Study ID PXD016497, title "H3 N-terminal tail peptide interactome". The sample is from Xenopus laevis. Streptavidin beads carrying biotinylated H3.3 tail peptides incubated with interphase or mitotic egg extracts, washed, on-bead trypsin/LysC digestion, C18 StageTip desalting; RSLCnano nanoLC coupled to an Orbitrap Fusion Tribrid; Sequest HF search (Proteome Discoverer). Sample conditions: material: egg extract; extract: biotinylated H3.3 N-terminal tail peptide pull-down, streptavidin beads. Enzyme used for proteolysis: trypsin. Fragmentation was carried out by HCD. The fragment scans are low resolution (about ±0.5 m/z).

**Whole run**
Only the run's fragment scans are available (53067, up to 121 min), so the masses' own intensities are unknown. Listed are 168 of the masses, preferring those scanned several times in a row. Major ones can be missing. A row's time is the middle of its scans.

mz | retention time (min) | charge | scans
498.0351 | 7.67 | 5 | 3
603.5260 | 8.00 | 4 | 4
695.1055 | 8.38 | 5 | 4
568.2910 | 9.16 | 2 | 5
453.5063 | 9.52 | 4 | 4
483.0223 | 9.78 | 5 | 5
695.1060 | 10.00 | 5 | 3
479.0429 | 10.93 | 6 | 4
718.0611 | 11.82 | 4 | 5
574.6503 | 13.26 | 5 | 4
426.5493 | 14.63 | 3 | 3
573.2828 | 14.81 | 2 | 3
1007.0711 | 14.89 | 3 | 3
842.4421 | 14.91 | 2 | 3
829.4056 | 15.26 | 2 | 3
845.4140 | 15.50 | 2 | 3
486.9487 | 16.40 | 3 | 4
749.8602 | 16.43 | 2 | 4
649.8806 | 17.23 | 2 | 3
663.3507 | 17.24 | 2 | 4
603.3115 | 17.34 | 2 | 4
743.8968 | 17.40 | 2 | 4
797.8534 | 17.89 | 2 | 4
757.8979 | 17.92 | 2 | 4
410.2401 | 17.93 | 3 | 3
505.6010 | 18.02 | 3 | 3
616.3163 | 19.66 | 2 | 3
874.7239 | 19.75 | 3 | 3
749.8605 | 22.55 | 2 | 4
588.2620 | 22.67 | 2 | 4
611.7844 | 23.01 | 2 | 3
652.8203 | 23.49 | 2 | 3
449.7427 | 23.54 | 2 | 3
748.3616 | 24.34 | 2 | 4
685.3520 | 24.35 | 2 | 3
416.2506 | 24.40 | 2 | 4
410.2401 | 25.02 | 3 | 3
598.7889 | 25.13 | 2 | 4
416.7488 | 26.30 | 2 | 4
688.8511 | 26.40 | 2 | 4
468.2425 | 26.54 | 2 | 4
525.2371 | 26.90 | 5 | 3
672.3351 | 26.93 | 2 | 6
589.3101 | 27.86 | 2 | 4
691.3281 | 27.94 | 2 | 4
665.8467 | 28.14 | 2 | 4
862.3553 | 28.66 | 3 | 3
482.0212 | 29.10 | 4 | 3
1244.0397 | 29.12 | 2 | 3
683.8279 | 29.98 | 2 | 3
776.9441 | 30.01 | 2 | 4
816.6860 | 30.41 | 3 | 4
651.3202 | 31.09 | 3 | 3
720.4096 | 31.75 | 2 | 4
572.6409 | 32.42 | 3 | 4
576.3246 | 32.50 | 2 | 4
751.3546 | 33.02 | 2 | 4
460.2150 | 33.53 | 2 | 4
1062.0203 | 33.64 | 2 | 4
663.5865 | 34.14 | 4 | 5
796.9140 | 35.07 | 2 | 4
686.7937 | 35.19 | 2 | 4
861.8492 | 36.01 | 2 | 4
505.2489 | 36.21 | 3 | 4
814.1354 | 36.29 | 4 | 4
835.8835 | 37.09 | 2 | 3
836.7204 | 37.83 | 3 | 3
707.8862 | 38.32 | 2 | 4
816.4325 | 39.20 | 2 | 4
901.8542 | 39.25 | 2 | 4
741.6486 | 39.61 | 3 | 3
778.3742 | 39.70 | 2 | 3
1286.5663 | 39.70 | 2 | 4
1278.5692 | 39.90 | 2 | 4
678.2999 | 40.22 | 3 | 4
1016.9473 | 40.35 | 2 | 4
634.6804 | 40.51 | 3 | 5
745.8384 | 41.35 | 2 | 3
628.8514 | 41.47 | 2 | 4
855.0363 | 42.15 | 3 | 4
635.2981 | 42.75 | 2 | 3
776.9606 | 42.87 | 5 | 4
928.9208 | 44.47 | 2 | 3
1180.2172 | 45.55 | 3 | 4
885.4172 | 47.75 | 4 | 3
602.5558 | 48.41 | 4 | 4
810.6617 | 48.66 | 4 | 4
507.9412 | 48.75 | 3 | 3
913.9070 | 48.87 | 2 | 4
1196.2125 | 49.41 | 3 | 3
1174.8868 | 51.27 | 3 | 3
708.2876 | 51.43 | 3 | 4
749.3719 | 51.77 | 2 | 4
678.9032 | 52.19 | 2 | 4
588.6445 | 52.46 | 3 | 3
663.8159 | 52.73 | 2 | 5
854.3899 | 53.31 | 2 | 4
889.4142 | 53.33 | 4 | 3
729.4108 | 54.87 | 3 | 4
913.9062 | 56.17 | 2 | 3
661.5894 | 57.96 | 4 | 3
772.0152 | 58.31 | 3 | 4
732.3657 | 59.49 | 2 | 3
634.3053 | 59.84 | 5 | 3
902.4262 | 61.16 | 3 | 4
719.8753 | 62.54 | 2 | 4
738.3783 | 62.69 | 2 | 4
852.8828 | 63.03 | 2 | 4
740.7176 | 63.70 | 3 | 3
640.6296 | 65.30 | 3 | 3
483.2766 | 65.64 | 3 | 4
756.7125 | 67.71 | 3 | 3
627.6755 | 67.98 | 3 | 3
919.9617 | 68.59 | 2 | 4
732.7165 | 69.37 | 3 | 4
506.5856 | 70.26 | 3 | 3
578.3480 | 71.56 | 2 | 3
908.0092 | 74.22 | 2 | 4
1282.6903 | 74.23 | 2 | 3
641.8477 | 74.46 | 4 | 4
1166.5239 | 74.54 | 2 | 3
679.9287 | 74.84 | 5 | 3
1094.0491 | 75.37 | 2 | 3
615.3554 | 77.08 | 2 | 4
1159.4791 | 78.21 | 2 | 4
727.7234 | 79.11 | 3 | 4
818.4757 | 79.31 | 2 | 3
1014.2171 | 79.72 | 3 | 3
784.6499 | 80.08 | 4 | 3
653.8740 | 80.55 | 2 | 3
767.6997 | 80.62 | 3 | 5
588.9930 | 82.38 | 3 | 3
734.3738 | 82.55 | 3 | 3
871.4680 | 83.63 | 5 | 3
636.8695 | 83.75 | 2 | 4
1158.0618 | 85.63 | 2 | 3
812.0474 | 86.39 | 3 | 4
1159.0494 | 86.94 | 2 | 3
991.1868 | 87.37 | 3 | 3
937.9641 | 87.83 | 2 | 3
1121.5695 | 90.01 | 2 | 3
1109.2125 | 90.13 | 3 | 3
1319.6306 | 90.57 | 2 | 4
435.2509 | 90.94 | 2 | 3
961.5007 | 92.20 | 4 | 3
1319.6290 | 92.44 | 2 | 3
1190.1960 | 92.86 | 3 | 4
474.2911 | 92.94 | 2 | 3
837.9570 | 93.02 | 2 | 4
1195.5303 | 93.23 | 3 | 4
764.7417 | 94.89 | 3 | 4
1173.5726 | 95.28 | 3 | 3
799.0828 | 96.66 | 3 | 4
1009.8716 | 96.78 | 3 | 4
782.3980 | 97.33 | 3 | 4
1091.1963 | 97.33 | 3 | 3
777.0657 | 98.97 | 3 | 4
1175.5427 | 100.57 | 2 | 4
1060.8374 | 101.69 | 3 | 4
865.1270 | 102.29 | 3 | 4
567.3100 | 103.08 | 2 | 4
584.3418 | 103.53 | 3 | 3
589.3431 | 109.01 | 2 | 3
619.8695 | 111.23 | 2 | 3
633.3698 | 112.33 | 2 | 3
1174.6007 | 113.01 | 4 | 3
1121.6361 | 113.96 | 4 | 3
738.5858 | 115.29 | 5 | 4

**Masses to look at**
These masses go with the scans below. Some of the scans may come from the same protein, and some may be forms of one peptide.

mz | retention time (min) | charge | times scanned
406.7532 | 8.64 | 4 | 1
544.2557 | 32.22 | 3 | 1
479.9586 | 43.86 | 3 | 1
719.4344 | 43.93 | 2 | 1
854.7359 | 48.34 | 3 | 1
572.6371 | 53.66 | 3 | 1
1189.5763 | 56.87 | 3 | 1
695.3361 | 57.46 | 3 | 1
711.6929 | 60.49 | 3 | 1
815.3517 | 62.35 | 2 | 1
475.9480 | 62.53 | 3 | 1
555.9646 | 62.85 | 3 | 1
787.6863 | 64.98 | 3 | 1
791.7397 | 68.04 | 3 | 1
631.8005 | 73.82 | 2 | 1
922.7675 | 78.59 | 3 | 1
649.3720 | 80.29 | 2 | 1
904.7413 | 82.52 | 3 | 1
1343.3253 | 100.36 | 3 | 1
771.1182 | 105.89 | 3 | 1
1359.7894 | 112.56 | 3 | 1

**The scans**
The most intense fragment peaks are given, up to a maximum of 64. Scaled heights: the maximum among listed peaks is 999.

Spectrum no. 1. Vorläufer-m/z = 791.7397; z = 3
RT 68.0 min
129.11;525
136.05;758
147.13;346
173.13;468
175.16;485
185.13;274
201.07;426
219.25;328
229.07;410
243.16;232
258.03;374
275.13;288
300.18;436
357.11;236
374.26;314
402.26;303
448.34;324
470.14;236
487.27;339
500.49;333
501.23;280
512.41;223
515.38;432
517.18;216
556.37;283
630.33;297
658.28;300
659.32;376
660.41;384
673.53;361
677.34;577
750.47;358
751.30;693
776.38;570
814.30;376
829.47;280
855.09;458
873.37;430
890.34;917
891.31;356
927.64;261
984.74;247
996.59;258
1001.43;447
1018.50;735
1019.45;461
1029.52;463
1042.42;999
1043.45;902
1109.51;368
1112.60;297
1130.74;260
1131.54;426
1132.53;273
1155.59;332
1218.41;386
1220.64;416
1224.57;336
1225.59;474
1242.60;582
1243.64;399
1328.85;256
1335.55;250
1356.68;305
Peaks accounted for: 147.13 y(1); 275.13 y(2); 374.26 y(3); 487.27 y(4); 673.53 y(6); 776.38 y(7); 890.34 y(8); 1018.50 y(9); 1131.54 y(10); 1130.74 y(21)++; 229.07 b(2); 300.18 b(3); 630.33 b(6); 814.30 b(8); 927.64 b(9); 1042.42 b(10); 1155.59 b(11); 1242.60 b(12); 129.11 y(1)-H2O; 357.11 y(3)-NH3; 201.07 a(2); 891.31 y(8) 13C; 1019.45 y(9) 13C; 1132.53 y(10) 13C; 1243.64 b(12) 13C
Proposed sequence: IDASSRPSIDISIQNCGELVQK - very strong
Protein: a variant or close relative of peptidylprolyl isomerase (ppig.S, A0A1L8EP64)

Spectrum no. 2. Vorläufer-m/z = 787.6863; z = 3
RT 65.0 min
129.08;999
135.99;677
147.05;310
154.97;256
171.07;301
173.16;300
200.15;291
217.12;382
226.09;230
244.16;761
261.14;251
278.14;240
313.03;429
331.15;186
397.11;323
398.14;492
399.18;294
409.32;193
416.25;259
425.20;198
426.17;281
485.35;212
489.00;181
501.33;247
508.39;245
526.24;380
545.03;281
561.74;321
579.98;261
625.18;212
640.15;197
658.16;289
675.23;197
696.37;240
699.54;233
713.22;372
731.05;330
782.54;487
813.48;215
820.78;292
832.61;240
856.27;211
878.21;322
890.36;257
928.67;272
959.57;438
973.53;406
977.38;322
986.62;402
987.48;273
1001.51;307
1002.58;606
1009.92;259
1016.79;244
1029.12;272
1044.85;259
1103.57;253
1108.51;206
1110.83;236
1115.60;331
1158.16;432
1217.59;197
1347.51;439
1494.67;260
Peaks accounted for: 147.05 y(1); 261.14 y(2); 398.14 y(3); 526.24 y(4); 625.18 y(5); 973.53 y(8); 1217.59 y(10); 820.78 y(13)++; 878.21 y(15)++; 959.57 y(16)++; 640.15 y(16)+++; 244.16 b(3); 331.15 b(4); 508.39 b(10)++; 129.08 y(1)-H2O; 226.09 b(3)-H2O; 426.17 b(5)-H2O; 313.03 b(4)-H2O or y(5)++; 135.99 Y immonium
Proposed sequence: GGESIYGGFFEDENFSVQHNK - very strong
Protein: peptidylprolyl isomerase (ppig.S, A0A1L8EP64)

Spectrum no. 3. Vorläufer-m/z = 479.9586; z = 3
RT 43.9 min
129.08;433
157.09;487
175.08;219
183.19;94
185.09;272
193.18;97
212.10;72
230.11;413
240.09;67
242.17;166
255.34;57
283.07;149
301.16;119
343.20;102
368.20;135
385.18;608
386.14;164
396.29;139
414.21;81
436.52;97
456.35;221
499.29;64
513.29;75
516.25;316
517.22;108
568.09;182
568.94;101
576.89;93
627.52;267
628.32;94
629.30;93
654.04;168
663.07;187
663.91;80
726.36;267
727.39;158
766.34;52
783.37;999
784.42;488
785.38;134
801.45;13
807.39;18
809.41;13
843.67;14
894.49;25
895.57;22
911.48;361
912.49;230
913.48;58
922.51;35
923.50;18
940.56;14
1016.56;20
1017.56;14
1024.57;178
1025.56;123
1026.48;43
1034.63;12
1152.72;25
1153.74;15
Peaks accounted for: 175.08 y(1); 385.18 y(3); 193.18 y(3)++; 516.25 y(4); 629.30 y(5); 726.36 y(6); 783.37 y(7); 911.48 y(8); 456.35 y(8)++; 1024.57 y(9); 513.29 y(9)++; 1152.72 y(10); 576.89 y(10)++; 627.52 y(11)++; 663.07 y(12)++; 185.09 b(2); 414.21 b(4); 809.41 b(8); 922.51 b(9); 368.20 y(3)-NH3; 766.34 y(7)-NH3; 654.04 y(12)-H2O++; 157.09 a(2) or y(1)-H2O; 396.29 b(8)-H2O++ or b(4)-H2O; 386.14 y(3) 13C; 517.22 y(4) 13C; 727.39 y(6) 13C; 784.42 y(7) 13C; 912.49 y(8) 13C; 923.50 b(9) 13C; 1025.56 y(9) 13C; 1153.74 y(10) 13C
Proposed sequence: LATQLKGPIMPIR - very strong
Protein: 60S ribosomal protein L13 (rpl13.S, Q6DJN5)

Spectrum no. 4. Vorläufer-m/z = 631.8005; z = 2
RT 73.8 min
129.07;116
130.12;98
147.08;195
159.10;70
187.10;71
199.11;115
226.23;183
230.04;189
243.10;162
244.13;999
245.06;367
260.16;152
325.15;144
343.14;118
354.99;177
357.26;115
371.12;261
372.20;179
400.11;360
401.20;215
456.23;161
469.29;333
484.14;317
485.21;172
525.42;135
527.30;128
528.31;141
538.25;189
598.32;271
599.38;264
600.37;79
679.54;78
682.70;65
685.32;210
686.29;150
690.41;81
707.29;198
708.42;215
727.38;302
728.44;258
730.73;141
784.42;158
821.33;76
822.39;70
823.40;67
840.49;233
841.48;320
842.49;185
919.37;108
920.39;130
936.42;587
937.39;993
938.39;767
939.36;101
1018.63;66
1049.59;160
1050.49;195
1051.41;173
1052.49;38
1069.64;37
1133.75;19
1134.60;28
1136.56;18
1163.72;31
Peaks accounted for: 147.08 y(1); 260.16 y(2); 538.25 y(4); 685.32 y(5); 343.14 y(5)++; 784.42 y(6); 1018.63 y(8); 129.07 y(1)-H2O; 243.10 y(2)-NH3; 357.26 y(3)-H2O; 707.29 b(6)-H2O
Proposed sequence: EDSFVFYDLK - strong
Protein: Probable ATP-dependent RNA helicase DDX23 (ddx23.S, A0A1L8H9N0)

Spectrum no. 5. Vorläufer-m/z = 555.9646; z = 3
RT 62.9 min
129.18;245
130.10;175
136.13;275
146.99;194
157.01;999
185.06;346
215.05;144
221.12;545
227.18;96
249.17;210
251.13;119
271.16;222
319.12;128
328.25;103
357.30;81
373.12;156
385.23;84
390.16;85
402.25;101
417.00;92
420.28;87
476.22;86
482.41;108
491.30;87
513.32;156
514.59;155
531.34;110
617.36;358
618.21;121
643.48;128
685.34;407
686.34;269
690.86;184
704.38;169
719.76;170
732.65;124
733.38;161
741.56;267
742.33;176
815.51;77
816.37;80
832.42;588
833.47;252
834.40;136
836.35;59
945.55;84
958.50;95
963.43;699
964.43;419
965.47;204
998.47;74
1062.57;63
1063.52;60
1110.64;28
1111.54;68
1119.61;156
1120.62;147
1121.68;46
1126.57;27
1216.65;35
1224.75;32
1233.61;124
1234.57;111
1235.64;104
Peaks accounted for: 146.99 y(1); 357.30 y(3); 513.32 y(4); 685.34 y(6); 832.42 y(7); 417.00 y(7)++; 963.43 y(8); 1062.57 y(9); 1119.61 y(10); 1233.61 y(11); 617.36 y(11)++; 690.86 y(12)++; 741.56 y(13)++; 185.06 b(2); 491.30 b(9)++; 815.51 y(7)-NH3; 1216.65 y(11)-NH3; 816.37 b(8)-H2O; 157.01 a(2); 482.41 y(8)++ or b(9)-H2O++; 833.47 y(7) 13C; 964.43 y(8) 13C; 1234.57 y(11) 13C
Proposed sequence: ALTFNGVMFGDRPLK - very strong
Protein: Splicing regulatory glutamine/lysine-rich protein 1 (LOC108707282, A0A1L8HRJ3)

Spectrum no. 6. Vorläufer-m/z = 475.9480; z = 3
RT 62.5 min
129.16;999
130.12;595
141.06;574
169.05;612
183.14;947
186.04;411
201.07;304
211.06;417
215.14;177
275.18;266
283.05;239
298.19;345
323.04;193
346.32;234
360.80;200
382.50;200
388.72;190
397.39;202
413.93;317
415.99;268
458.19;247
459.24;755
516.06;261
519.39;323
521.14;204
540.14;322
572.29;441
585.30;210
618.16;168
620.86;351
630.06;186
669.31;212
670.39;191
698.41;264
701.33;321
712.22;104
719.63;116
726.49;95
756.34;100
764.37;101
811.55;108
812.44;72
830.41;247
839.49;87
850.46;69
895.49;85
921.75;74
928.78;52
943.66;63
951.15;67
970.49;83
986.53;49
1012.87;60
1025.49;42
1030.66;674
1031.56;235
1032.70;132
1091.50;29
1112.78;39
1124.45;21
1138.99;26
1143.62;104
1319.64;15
Peaks accounted for: 275.18 y(2); 346.32 y(3); 459.24 y(4); 572.29 y(5); 701.33 y(6); 830.41 y(7); 415.99 y(7)++; 943.66 y(8); 1030.66 y(9); 516.06 y(9)++; 1143.62 y(10); 620.86 y(11)++; 186.04 b(2); 283.05 b(3); 669.31 y(12)-NH3++ or y(12)-H2O++; 1031.56 y(9) 13C
Proposed sequence: ANPLSLEELLAKK - very strong
Protein: Probable ATP-dependent RNA helicase DDX23 (ddx23.S, A0A1L8H9N0)

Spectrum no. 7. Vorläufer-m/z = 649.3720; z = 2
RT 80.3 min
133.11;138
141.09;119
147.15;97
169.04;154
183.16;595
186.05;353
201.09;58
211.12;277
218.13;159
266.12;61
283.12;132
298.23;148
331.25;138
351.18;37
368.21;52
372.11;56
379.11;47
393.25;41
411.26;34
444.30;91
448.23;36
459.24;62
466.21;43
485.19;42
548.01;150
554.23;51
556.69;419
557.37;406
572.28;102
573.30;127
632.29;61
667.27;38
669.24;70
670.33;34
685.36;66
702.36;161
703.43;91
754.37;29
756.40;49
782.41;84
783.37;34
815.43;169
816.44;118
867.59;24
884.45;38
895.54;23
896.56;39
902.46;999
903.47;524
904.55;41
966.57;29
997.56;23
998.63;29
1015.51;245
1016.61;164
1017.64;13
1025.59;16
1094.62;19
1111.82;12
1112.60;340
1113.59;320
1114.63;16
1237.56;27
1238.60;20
Against scan 6, this peptide measures about 128.09 Da lighter. The peaks in common include that scan's b(2) and b(3). Moved by the same mass: that scan's y(2) to 147.15 (y(1) here), y(3) to 218.13 (y(2) here), y(4) to 331.25 (y(3) here), y(5) to 444.30 (y(4) here), y(6) to 573.30 (y(5) here).
Peaks accounted for: 147.15 y(1); 218.13 y(2); 331.25 y(3); 444.30 y(4); 573.30 y(5); 702.36 y(6); 815.43 y(7); 902.46 y(8); 1015.51 y(9); 1112.60 y(10); 556.69 y(10)++; 186.05 b(2); 283.12 b(3); 201.09 y(2)-NH3; 685.36 y(6)-NH3; 884.45 y(8)-H2O; 997.56 y(9)-H2O; 998.63 y(9)-NH3; 1094.62 y(10)-H2O; 548.01 y(10)-H2O++; 169.04 b(2)-NH3; 266.12 b(3)-NH3; 379.11 b(4)-NH3; 466.21 b(5)-NH3; 368.21 a(4); 703.43 y(6) 13C; 903.47 y(8) 13C; 1016.61 y(9) 13C
Proposed sequence: ANPLSLEELLAK - very strong
Protein: Probable ATP-dependent RNA helicase DDX23 (ddx23.S, A0A1L8H9N0)

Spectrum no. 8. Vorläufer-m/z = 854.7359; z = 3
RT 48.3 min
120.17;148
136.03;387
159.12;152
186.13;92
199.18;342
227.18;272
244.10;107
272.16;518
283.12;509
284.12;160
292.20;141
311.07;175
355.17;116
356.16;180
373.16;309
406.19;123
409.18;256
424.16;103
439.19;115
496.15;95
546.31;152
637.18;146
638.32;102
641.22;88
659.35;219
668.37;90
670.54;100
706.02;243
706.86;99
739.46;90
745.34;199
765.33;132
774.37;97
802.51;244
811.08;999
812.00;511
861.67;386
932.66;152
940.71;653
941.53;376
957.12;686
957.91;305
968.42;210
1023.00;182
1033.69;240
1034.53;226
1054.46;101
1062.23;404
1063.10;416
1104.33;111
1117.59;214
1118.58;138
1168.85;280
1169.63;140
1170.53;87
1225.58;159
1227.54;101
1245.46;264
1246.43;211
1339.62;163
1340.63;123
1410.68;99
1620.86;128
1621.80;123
Peaks accounted for: 373.16 y(3); 409.18 y(7)++; 1245.46 y(11); 957.12 y(17)++; 1104.33 y(19)++; 1168.85 y(20)++; 227.18 b(2); 356.16 b(3); 659.35 b(11)++; 765.33 b(13)++; 355.17 y(3)-H2O; 199.18 a(2); 136.03 Y immonium; 1246.43 y(11) 13C
Proposed sequence: ILEYMPVTNQKPDTDEAEDPEK - strong
Protein: Probable ATP-dependent RNA helicase DDX23 (ddx23.S, A0A1L8H9N0)

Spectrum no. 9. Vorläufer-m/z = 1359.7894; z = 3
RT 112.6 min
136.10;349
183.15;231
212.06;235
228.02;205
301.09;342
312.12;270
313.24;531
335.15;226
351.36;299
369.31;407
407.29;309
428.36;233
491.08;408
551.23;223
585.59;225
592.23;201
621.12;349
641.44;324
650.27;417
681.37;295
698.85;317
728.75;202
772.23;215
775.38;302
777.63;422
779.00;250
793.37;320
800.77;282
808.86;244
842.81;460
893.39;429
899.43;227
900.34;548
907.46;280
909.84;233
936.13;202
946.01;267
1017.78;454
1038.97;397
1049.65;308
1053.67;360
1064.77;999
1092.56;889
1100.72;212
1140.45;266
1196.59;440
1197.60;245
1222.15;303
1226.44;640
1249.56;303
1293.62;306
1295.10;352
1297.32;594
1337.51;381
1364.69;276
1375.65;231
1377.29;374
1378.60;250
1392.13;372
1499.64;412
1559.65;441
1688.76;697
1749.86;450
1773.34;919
Peaks accounted for: nothing assigned
Proposed sequence: not identified

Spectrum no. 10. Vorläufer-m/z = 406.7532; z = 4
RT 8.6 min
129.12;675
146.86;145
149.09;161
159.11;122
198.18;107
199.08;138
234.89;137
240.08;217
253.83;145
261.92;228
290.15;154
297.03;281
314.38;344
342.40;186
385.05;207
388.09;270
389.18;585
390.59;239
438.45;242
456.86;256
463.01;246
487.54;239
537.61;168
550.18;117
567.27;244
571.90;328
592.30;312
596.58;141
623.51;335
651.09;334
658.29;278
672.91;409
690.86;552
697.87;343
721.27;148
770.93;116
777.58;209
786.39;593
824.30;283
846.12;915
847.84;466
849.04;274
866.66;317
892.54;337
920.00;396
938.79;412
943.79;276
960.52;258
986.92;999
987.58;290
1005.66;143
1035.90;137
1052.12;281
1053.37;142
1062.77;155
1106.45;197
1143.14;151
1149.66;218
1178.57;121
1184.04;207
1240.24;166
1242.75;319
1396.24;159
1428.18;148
Peaks accounted for: nothing assigned
Proposed sequence: unassigned

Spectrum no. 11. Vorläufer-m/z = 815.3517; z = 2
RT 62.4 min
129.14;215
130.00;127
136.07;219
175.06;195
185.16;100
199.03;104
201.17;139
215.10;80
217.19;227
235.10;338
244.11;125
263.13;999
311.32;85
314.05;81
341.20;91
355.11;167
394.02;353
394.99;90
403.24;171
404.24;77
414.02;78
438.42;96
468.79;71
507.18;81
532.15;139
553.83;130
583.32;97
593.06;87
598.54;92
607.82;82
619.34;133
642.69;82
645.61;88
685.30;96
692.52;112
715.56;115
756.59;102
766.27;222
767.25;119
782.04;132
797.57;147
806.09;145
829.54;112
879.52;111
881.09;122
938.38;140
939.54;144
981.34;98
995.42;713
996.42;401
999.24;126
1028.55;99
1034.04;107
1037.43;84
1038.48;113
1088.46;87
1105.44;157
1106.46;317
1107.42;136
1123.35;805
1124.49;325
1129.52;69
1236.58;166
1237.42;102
Peaks accounted for: 175.06 y(1); 403.24 y(4); 532.15 y(5); 619.34 y(6); 766.27 y(7); 938.38 y(9); 995.42 y(10); 1123.35 y(11); 1236.58 y(12); 263.13 b(2); 394.02 b(3); 507.18 b(4); 215.10 y(2)-NH3; 1105.44 y(11)-H2O; 1106.46 y(11)-NH3; 235.10 a(2); 394.99 b(3) 13C; 767.25 y(7) 13C; 996.42 y(10) 13C; 1107.42 y(11)-NH3 13C; 1124.49 y(11) 13C; 1237.42 y(12) 13C
Proposed sequence: DFMIQGGDFSEGNGR - very strong
Protein: peptidylprolyl isomerase (ppig.S, A0A1L8EP64)

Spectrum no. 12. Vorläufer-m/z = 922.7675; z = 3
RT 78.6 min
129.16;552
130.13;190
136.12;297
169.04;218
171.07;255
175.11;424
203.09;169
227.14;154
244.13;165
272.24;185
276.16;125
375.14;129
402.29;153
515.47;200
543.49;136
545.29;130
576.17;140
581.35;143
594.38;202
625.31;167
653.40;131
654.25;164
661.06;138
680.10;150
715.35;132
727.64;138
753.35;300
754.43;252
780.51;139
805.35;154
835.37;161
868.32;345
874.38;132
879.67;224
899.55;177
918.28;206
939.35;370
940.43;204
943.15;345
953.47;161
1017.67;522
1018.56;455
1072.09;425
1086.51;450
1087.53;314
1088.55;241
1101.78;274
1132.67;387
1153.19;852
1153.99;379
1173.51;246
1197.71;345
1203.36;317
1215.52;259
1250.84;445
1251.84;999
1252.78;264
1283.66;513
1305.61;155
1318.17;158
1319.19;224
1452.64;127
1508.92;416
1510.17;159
Peaks accounted for: 175.11 y(1); 276.16 y(2); 625.31 y(5); 753.35 y(6); 868.32 y(7); 939.35 y(8); 1086.51 y(9); 1215.52 y(10); 918.28 y(15)++; 1017.67 y(17)++; 1318.17 y(23)++; 203.09 b(2); 1305.61 b(12); 653.40 b(12)++; 1452.64 b(13); 375.14 b(4) or y(3); 136.12 Y immonium; 940.43 y(8) 13C
Proposed sequence: MAGDETQPTRFAFVEFADQSYVTR - very strong
Protein: Splicing regulatory glutamine/lysine-rich protein 1 (LOC108707282, A0A1L8HRJ3)

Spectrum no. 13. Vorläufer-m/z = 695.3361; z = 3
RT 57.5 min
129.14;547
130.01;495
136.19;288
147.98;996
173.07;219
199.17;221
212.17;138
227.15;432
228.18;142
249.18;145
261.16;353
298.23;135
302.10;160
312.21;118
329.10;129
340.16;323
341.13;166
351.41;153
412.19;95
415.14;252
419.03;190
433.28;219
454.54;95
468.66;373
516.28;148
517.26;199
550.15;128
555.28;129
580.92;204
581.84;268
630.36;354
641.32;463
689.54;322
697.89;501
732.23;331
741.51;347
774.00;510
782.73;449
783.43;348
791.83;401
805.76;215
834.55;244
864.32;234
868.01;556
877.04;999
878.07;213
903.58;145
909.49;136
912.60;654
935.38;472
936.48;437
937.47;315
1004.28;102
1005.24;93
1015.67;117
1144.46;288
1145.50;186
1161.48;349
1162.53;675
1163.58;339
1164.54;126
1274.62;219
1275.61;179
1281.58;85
Peaks accounted for: 147.98 y(1); 261.16 y(2); 1144.46 b(11); 1281.58 b(12); 641.32 b(12)++; 697.89 b(13)++; 741.51 b(14)++; 791.83 b(15)++; 877.04 b(17)++; 912.60 b(18)++; 212.17 b(3)-H2O; 868.01 b(17)-H2O++; 903.58 b(18)-H2O++; 689.54 parent-H2O+++; 136.19 Y immonium; 1145.50 b(11) 13C
Proposed sequence: GTAEGGHYELEHLSTIGALE - very strong
Protein: Snurportin-1 (snupn.L, A0A8J0UQW7)

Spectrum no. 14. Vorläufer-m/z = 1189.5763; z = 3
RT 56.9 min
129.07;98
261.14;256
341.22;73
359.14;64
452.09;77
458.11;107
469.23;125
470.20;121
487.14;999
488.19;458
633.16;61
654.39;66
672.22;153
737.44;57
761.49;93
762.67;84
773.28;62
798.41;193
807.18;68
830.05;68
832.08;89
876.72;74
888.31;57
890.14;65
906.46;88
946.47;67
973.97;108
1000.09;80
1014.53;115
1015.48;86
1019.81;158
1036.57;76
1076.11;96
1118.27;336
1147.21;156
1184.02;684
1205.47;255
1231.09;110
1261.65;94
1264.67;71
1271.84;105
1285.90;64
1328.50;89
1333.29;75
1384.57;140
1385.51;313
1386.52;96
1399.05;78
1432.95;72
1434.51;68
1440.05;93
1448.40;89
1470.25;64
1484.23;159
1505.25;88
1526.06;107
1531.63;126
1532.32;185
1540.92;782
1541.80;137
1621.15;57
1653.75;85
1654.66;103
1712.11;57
Peaks accounted for: 261.14 y(2); 487.14 y(4); 798.41 y(7); 906.46 y(16)++; 1019.81 y(18)++; 1076.11 y(19)++; 1505.25 y(26)++; 672.22 b(6); 458.11 b(8)++; 1328.50 b(23)++; 1384.57 b(24)++; 1432.95 b(25)++; 1653.75 b(29)++; 129.07 y(1)-H2O; 469.23 y(4)-H2O; 946.47 y(17)-H2O++; 654.39 b(6)-H2O; 761.49 y(13)++ or b(20)-H2O+++; 1531.63 b(27)-H2O++ or b(27)-NH3++; 1184.02 parent-NH3+++
Proposed sequence: KSPDEDQNEDQELQVTSTVRPEEIPTIPENK picked at isotope +1 - very weak or KSPDEDQNEDQ(deam)ELQVTSTVRPEEIPTIPENK - very weak
Protein: peptidylprolyl isomerase (ppig.S, A0A1L8EP64), if the peptide is right

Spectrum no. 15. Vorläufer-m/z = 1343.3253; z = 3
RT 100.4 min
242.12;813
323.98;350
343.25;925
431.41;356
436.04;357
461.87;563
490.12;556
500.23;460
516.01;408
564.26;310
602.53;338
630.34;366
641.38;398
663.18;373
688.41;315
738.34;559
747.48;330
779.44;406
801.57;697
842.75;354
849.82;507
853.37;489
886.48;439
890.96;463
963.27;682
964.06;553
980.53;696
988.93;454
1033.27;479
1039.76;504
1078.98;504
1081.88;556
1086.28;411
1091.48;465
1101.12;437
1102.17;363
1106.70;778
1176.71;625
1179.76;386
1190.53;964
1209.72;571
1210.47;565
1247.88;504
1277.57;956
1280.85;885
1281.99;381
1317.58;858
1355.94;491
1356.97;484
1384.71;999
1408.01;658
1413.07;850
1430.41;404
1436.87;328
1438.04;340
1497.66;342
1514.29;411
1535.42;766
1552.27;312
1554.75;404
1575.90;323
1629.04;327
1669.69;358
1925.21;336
Peaks accounted for: 738.34 y(6); 853.37 y(7); 1039.76 y(8); 1209.72 y(10); 1280.85 y(11); 1106.70 y(20)++; 1277.57 y(23)++; 1355.94 y(25)++; 1669.69 y(31)++; 242.12 b(2); 343.25 b(3); 1091.48 b(10); 1317.58 b(12); 1438.04 b(28)++; 963.27 b(9) or y(17)++; 1281.99 y(11) 13C
Proposed sequence: LQTEFAESGQLIGVDLNTGEPMISSEAGIWDNYSVKK picked at isotope +1 - moderate or LQTEFAESGQLIGVDLN(deam)TGEPMISSEAGIWDNYSVKK - very weak
Deamidation and a 13C precursor both add about 1 Da.
Protein: T-complex protein 1 subunit zeta (cct6a.L, A0A1L8HG76)

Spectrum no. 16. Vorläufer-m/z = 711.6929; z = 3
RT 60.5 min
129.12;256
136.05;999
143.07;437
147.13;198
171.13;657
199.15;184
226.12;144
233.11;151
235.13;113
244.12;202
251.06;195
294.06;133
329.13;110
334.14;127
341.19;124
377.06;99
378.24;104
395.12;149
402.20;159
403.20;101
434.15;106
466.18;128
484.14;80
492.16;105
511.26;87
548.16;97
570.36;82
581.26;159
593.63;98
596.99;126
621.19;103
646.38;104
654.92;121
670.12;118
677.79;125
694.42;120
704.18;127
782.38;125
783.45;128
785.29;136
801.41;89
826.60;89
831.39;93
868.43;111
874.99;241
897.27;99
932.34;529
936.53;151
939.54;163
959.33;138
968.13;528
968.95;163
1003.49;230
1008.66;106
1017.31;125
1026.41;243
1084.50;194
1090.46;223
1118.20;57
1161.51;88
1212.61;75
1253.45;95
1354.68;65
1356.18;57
Peaks accounted for: 147.13 y(1); 434.15 y(4); 581.26 y(5); 694.42 y(6); 782.38 y(13)++; 874.99 y(15)++; 932.34 y(16)++; 968.13 y(17)++; 199.15 b(2); 136.05 b(3)++; 1253.45 b(12); 129.12 y(1)-H2O; 171.13 a(2); 1008.66 y(8) or y(18)-H2O++
Proposed sequence: VVADGEGRPDEQWIFISSK - very strong
Protein: GDP-L-fucose synthase (LOC398450, Q32N37)

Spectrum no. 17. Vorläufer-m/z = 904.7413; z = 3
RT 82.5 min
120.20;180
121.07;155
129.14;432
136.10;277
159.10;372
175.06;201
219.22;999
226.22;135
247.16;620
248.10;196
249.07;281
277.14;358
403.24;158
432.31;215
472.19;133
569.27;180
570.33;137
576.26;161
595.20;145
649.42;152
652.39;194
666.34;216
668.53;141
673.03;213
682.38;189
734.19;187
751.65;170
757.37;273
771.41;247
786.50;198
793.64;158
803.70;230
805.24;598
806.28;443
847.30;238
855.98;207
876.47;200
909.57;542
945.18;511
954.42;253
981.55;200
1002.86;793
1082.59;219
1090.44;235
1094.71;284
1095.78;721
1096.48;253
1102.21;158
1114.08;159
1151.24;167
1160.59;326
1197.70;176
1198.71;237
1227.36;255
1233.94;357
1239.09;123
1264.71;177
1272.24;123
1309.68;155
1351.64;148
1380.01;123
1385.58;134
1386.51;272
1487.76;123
Peaks accounted for: 175.06 y(1); 432.31 y(3); 595.20 y(4); 805.24 y(6); 403.24 y(6)++; 1082.59 y(8); 1197.70 y(9); 1385.58 y(11); 909.57 y(15)++; 945.18 y(16)++; 1095.78 y(18)++; 1233.94 y(20)++; 855.98 y(21)+++; 247.16 b(2); 1151.24 y(19)-H2O++; 219.22 a(2); 954.42 b(16)++ or a(8); 1002.86 b(17)++ or y(17)++; 120.20 F immonium; 136.10 Y immonium; 159.10 W immonium
Proposed sequence: FVFEWDASEDTSTDYNPLYKER - very strong
Protein: Probable ATP-dependent RNA helicase DDX23 (ddx23.S, A0A1L8H9N0)

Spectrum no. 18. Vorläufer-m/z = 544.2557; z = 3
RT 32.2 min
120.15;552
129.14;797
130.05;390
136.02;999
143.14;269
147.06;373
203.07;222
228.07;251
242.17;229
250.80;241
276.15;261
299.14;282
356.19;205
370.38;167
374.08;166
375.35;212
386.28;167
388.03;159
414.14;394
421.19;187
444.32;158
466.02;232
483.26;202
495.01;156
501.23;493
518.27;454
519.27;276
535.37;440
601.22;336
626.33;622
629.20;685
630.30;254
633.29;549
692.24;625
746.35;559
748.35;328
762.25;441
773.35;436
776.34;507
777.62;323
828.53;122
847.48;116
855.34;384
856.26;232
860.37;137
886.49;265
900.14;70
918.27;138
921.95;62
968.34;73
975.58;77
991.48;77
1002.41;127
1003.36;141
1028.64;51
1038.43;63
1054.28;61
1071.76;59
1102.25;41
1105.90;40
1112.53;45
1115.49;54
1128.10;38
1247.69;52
Peaks accounted for: 147.06 y(1); 276.15 y(2); 692.24 y(6); 855.34 y(7); 1002.41 y(8); 414.14 b(3); 501.23 b(4); 629.20 b(5); 776.34 b(6); 1112.53 y(9)-H2O; 483.26 b(4)-H2O; 129.14 a(1) or y(1)-H2O; 120.15 F immonium; 136.02 Y immonium; 630.30 b(5) 13C; 856.26 y(7) 13C
Proposed sequence: REQSQFYGDLMEK - very strong
Protein: Probable ATP-dependent RNA helicase DDX23 (ddx23.S, A0A1L8H9N0)

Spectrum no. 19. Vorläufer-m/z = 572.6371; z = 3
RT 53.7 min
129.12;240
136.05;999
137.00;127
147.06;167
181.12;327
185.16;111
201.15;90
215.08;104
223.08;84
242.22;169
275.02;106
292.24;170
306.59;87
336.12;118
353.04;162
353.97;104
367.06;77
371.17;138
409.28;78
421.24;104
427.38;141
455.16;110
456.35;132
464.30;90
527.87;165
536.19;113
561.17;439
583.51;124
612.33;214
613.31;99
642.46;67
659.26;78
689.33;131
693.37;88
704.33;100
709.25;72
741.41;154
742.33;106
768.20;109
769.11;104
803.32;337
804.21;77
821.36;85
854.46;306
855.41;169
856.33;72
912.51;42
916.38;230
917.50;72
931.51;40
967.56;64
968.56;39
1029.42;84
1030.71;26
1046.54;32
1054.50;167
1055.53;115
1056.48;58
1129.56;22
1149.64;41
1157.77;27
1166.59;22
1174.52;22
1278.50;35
Peaks accounted for: 147.06 y(1); 612.33 y(5); 306.59 y(5)++; 741.41 y(6); 854.46 y(7); 967.56 y(8); 1054.50 y(9); 527.87 y(9)++; 292.24 b(2); 421.24 b(3); 129.12 y(1)-H2O; 242.22 y(2)-H2O; 275.02 b(2)-NH3; 1174.52 b(10)-NH3; 371.17 y(3)-NH3 or y(6)++; 136.05 Y immonium; 613.31 y(5) 13C; 855.41 y(7) 13C; 968.56 y(8) 13C; 1055.53 y(9) 13C
Proposed sequence: YQELQSLLESHQLK - very strong
Protein: Flj12750-prov protein (vps37b.L, Q8AVK6)

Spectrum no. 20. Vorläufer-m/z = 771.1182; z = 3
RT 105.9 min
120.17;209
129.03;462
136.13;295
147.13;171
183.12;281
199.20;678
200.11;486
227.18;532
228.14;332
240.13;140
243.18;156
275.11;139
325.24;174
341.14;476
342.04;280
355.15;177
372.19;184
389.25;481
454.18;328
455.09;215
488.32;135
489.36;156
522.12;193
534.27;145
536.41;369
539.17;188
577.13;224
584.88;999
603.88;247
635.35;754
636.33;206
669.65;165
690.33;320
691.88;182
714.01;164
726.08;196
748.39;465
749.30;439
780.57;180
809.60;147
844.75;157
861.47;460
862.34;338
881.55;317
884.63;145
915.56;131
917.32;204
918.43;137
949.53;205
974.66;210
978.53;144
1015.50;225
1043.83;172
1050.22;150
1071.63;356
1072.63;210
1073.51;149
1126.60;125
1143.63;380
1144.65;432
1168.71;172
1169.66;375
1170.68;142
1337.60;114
Peaks accounted for: 147.13 y(1); 275.11 y(2); 389.25 y(3); 488.32 y(4); 635.35 y(5); 748.39 y(6); 861.47 y(7); 974.66 y(8); 1071.63 y(9); 536.41 y(9)++; 1168.71 y(10); 584.88 y(10)++; 227.18 b(2); 341.14 b(3); 454.18 b(4); 881.55 b(8); 1143.63 b(10); 1337.60 b(12); 669.65 b(12)++; 726.08 b(13)++; 129.03 y(1)-H2O; 372.19 y(3)-NH3; 1126.60 b(10)-NH3; 199.20 a(2); 120.17 F immonium; 636.33 y(5) 13C; 1072.63 y(9) 13C
Proposed sequence: LLNILEKGFDPPIIIFVNQK - very strong
Protein: Probable ATP-dependent RNA helicase DDX23 (ddx23.S, A0A1L8H9N0)

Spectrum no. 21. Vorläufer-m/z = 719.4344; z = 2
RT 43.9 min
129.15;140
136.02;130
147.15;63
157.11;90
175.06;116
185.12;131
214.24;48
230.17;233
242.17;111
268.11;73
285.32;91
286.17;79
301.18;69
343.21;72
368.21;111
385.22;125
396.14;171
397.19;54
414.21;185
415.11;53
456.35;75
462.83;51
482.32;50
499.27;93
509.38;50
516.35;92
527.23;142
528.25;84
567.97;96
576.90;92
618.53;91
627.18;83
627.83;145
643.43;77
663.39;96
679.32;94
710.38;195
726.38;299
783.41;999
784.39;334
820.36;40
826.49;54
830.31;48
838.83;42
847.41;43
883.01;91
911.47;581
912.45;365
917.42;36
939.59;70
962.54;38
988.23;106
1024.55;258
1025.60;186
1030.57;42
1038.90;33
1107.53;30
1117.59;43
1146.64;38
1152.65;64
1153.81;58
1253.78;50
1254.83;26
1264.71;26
The same neutral mass as scan 3, in a different charge state and at about the same time. Recurring here: scan 3's y(7), y(8), y(8)++, y(9), y(10), y(10)++, y(11)++ and y(12)++.
Peaks accounted for: 175.06 y(1); 385.22 y(3); 516.35 y(4); 726.38 y(6); 783.41 y(7); 911.47 y(8); 456.35 y(8)++; 1024.55 y(9); 1152.65 y(10); 576.90 y(10)++; 1253.78 y(11); 627.83 y(11)++; 663.39 y(12)++; 185.12 b(2); 286.17 b(3); 414.21 b(4); 527.23 b(5); 368.21 y(3)-NH3; 618.53 y(11)-H2O++; 268.11 b(3)-H2O; 396.14 b(4)-H2O; 509.38 b(5)-H2O; 157.11 a(2); 499.27 a(5) or y(4)-NH3; 710.38 parent-H2O++; 415.11 b(4) 13C; 784.39 y(7) 13C; 912.45 y(8) 13C; 1025.60 y(9) 13C; 1153.81 y(10) 13C; 1254.83 y(11) 13C
Proposed sequence: LATQLKGPIMPIR - very strong
Protein: 60S ribosomal protein L13 (rpl13.S, Q6DJN5)

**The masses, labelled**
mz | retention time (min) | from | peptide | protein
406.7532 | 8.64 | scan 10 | unknown | -
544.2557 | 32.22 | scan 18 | REQSQFYGDLMEK | ddx23.S
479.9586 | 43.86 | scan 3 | LATQLKGPIMPIR | rpl13.S
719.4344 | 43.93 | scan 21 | LATQLKGPIMPIR | rpl13.S
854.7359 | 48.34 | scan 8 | ILEYMPVTNQKPDTDEAEDPEK | ddx23.S
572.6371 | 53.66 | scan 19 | YQELQSLLESHQLK | vps37b.L
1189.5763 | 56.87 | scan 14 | KSPDEDQNEDQELQVTSTVRPEEIPTIPENK picked at isotope +1 (only a guess) | ppig.S, if the peptide is right
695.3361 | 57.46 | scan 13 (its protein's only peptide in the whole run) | GTAEGGHYELEHLSTIGALE | snupn.L (rests on one peptide)
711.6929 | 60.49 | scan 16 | VVADGEGRPDEQWIFISSK | GDP-L-fucose synthase (Q32N37)
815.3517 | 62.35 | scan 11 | DFMIQGGDFSEGNGR | ppig.S
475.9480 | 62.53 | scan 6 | ANPLSLEELLAKK | ddx23.S
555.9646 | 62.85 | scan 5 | ALTFNGVMFGDRPLK | Splicing regulatory glutamine/lysine-rich protein 1 (A0A1L8HRJ3)
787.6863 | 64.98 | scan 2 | GGESIYGGFFEDENFSVQHNK | ppig.S
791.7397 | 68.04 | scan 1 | IDASSRPSIDISIQNCGELVQK | a variant or close relative of ppig.S
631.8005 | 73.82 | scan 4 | EDSFVFYDLK | ddx23.S
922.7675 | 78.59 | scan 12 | MAGDETQPTRFAFVEFADQSYVTR | Splicing regulatory glutamine/lysine-rich protein 1 (A0A1L8HRJ3)
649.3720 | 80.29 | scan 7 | ANPLSLEELLAK | ddx23.S
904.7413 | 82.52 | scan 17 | FVFEWDASEDTSTDYNPLYKER | ddx23.S
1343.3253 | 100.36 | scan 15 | LQTEFAESGQLIGVDLNTGEPMISSEAGIWDNYSVKK picked at isotope +1 (uncertain) | cct6a.L
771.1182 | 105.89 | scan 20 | LLNILEKGFDPPIIIFVNQK | ddx23.S
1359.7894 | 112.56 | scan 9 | unknown | -

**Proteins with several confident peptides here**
- Scans 1, 2 and 11: 3 peptides of peptidylprolyl isomerase (ppig.S, A0A1L8EP64) or of its close relatives. Scan 14 may belong here too.
- Scans 4, 6, 7, 8, 17, 18 and 20: 7 peptides of Probable ATP-dependent RNA helicase DDX23 (ddx23.S, A0A1L8H9N0). These scans cover residues 121-133, 254-275, 296-308, 548-569, 637-656 and 753-762 of its 802 residues.
- Scans 5 and 12: 2 peptides of Splicing regulatory glutamine/lysine-rich protein 1 (LOC108707282, A0A1L8HRJ3). These scans cover residues 231-269 of its 563 residues.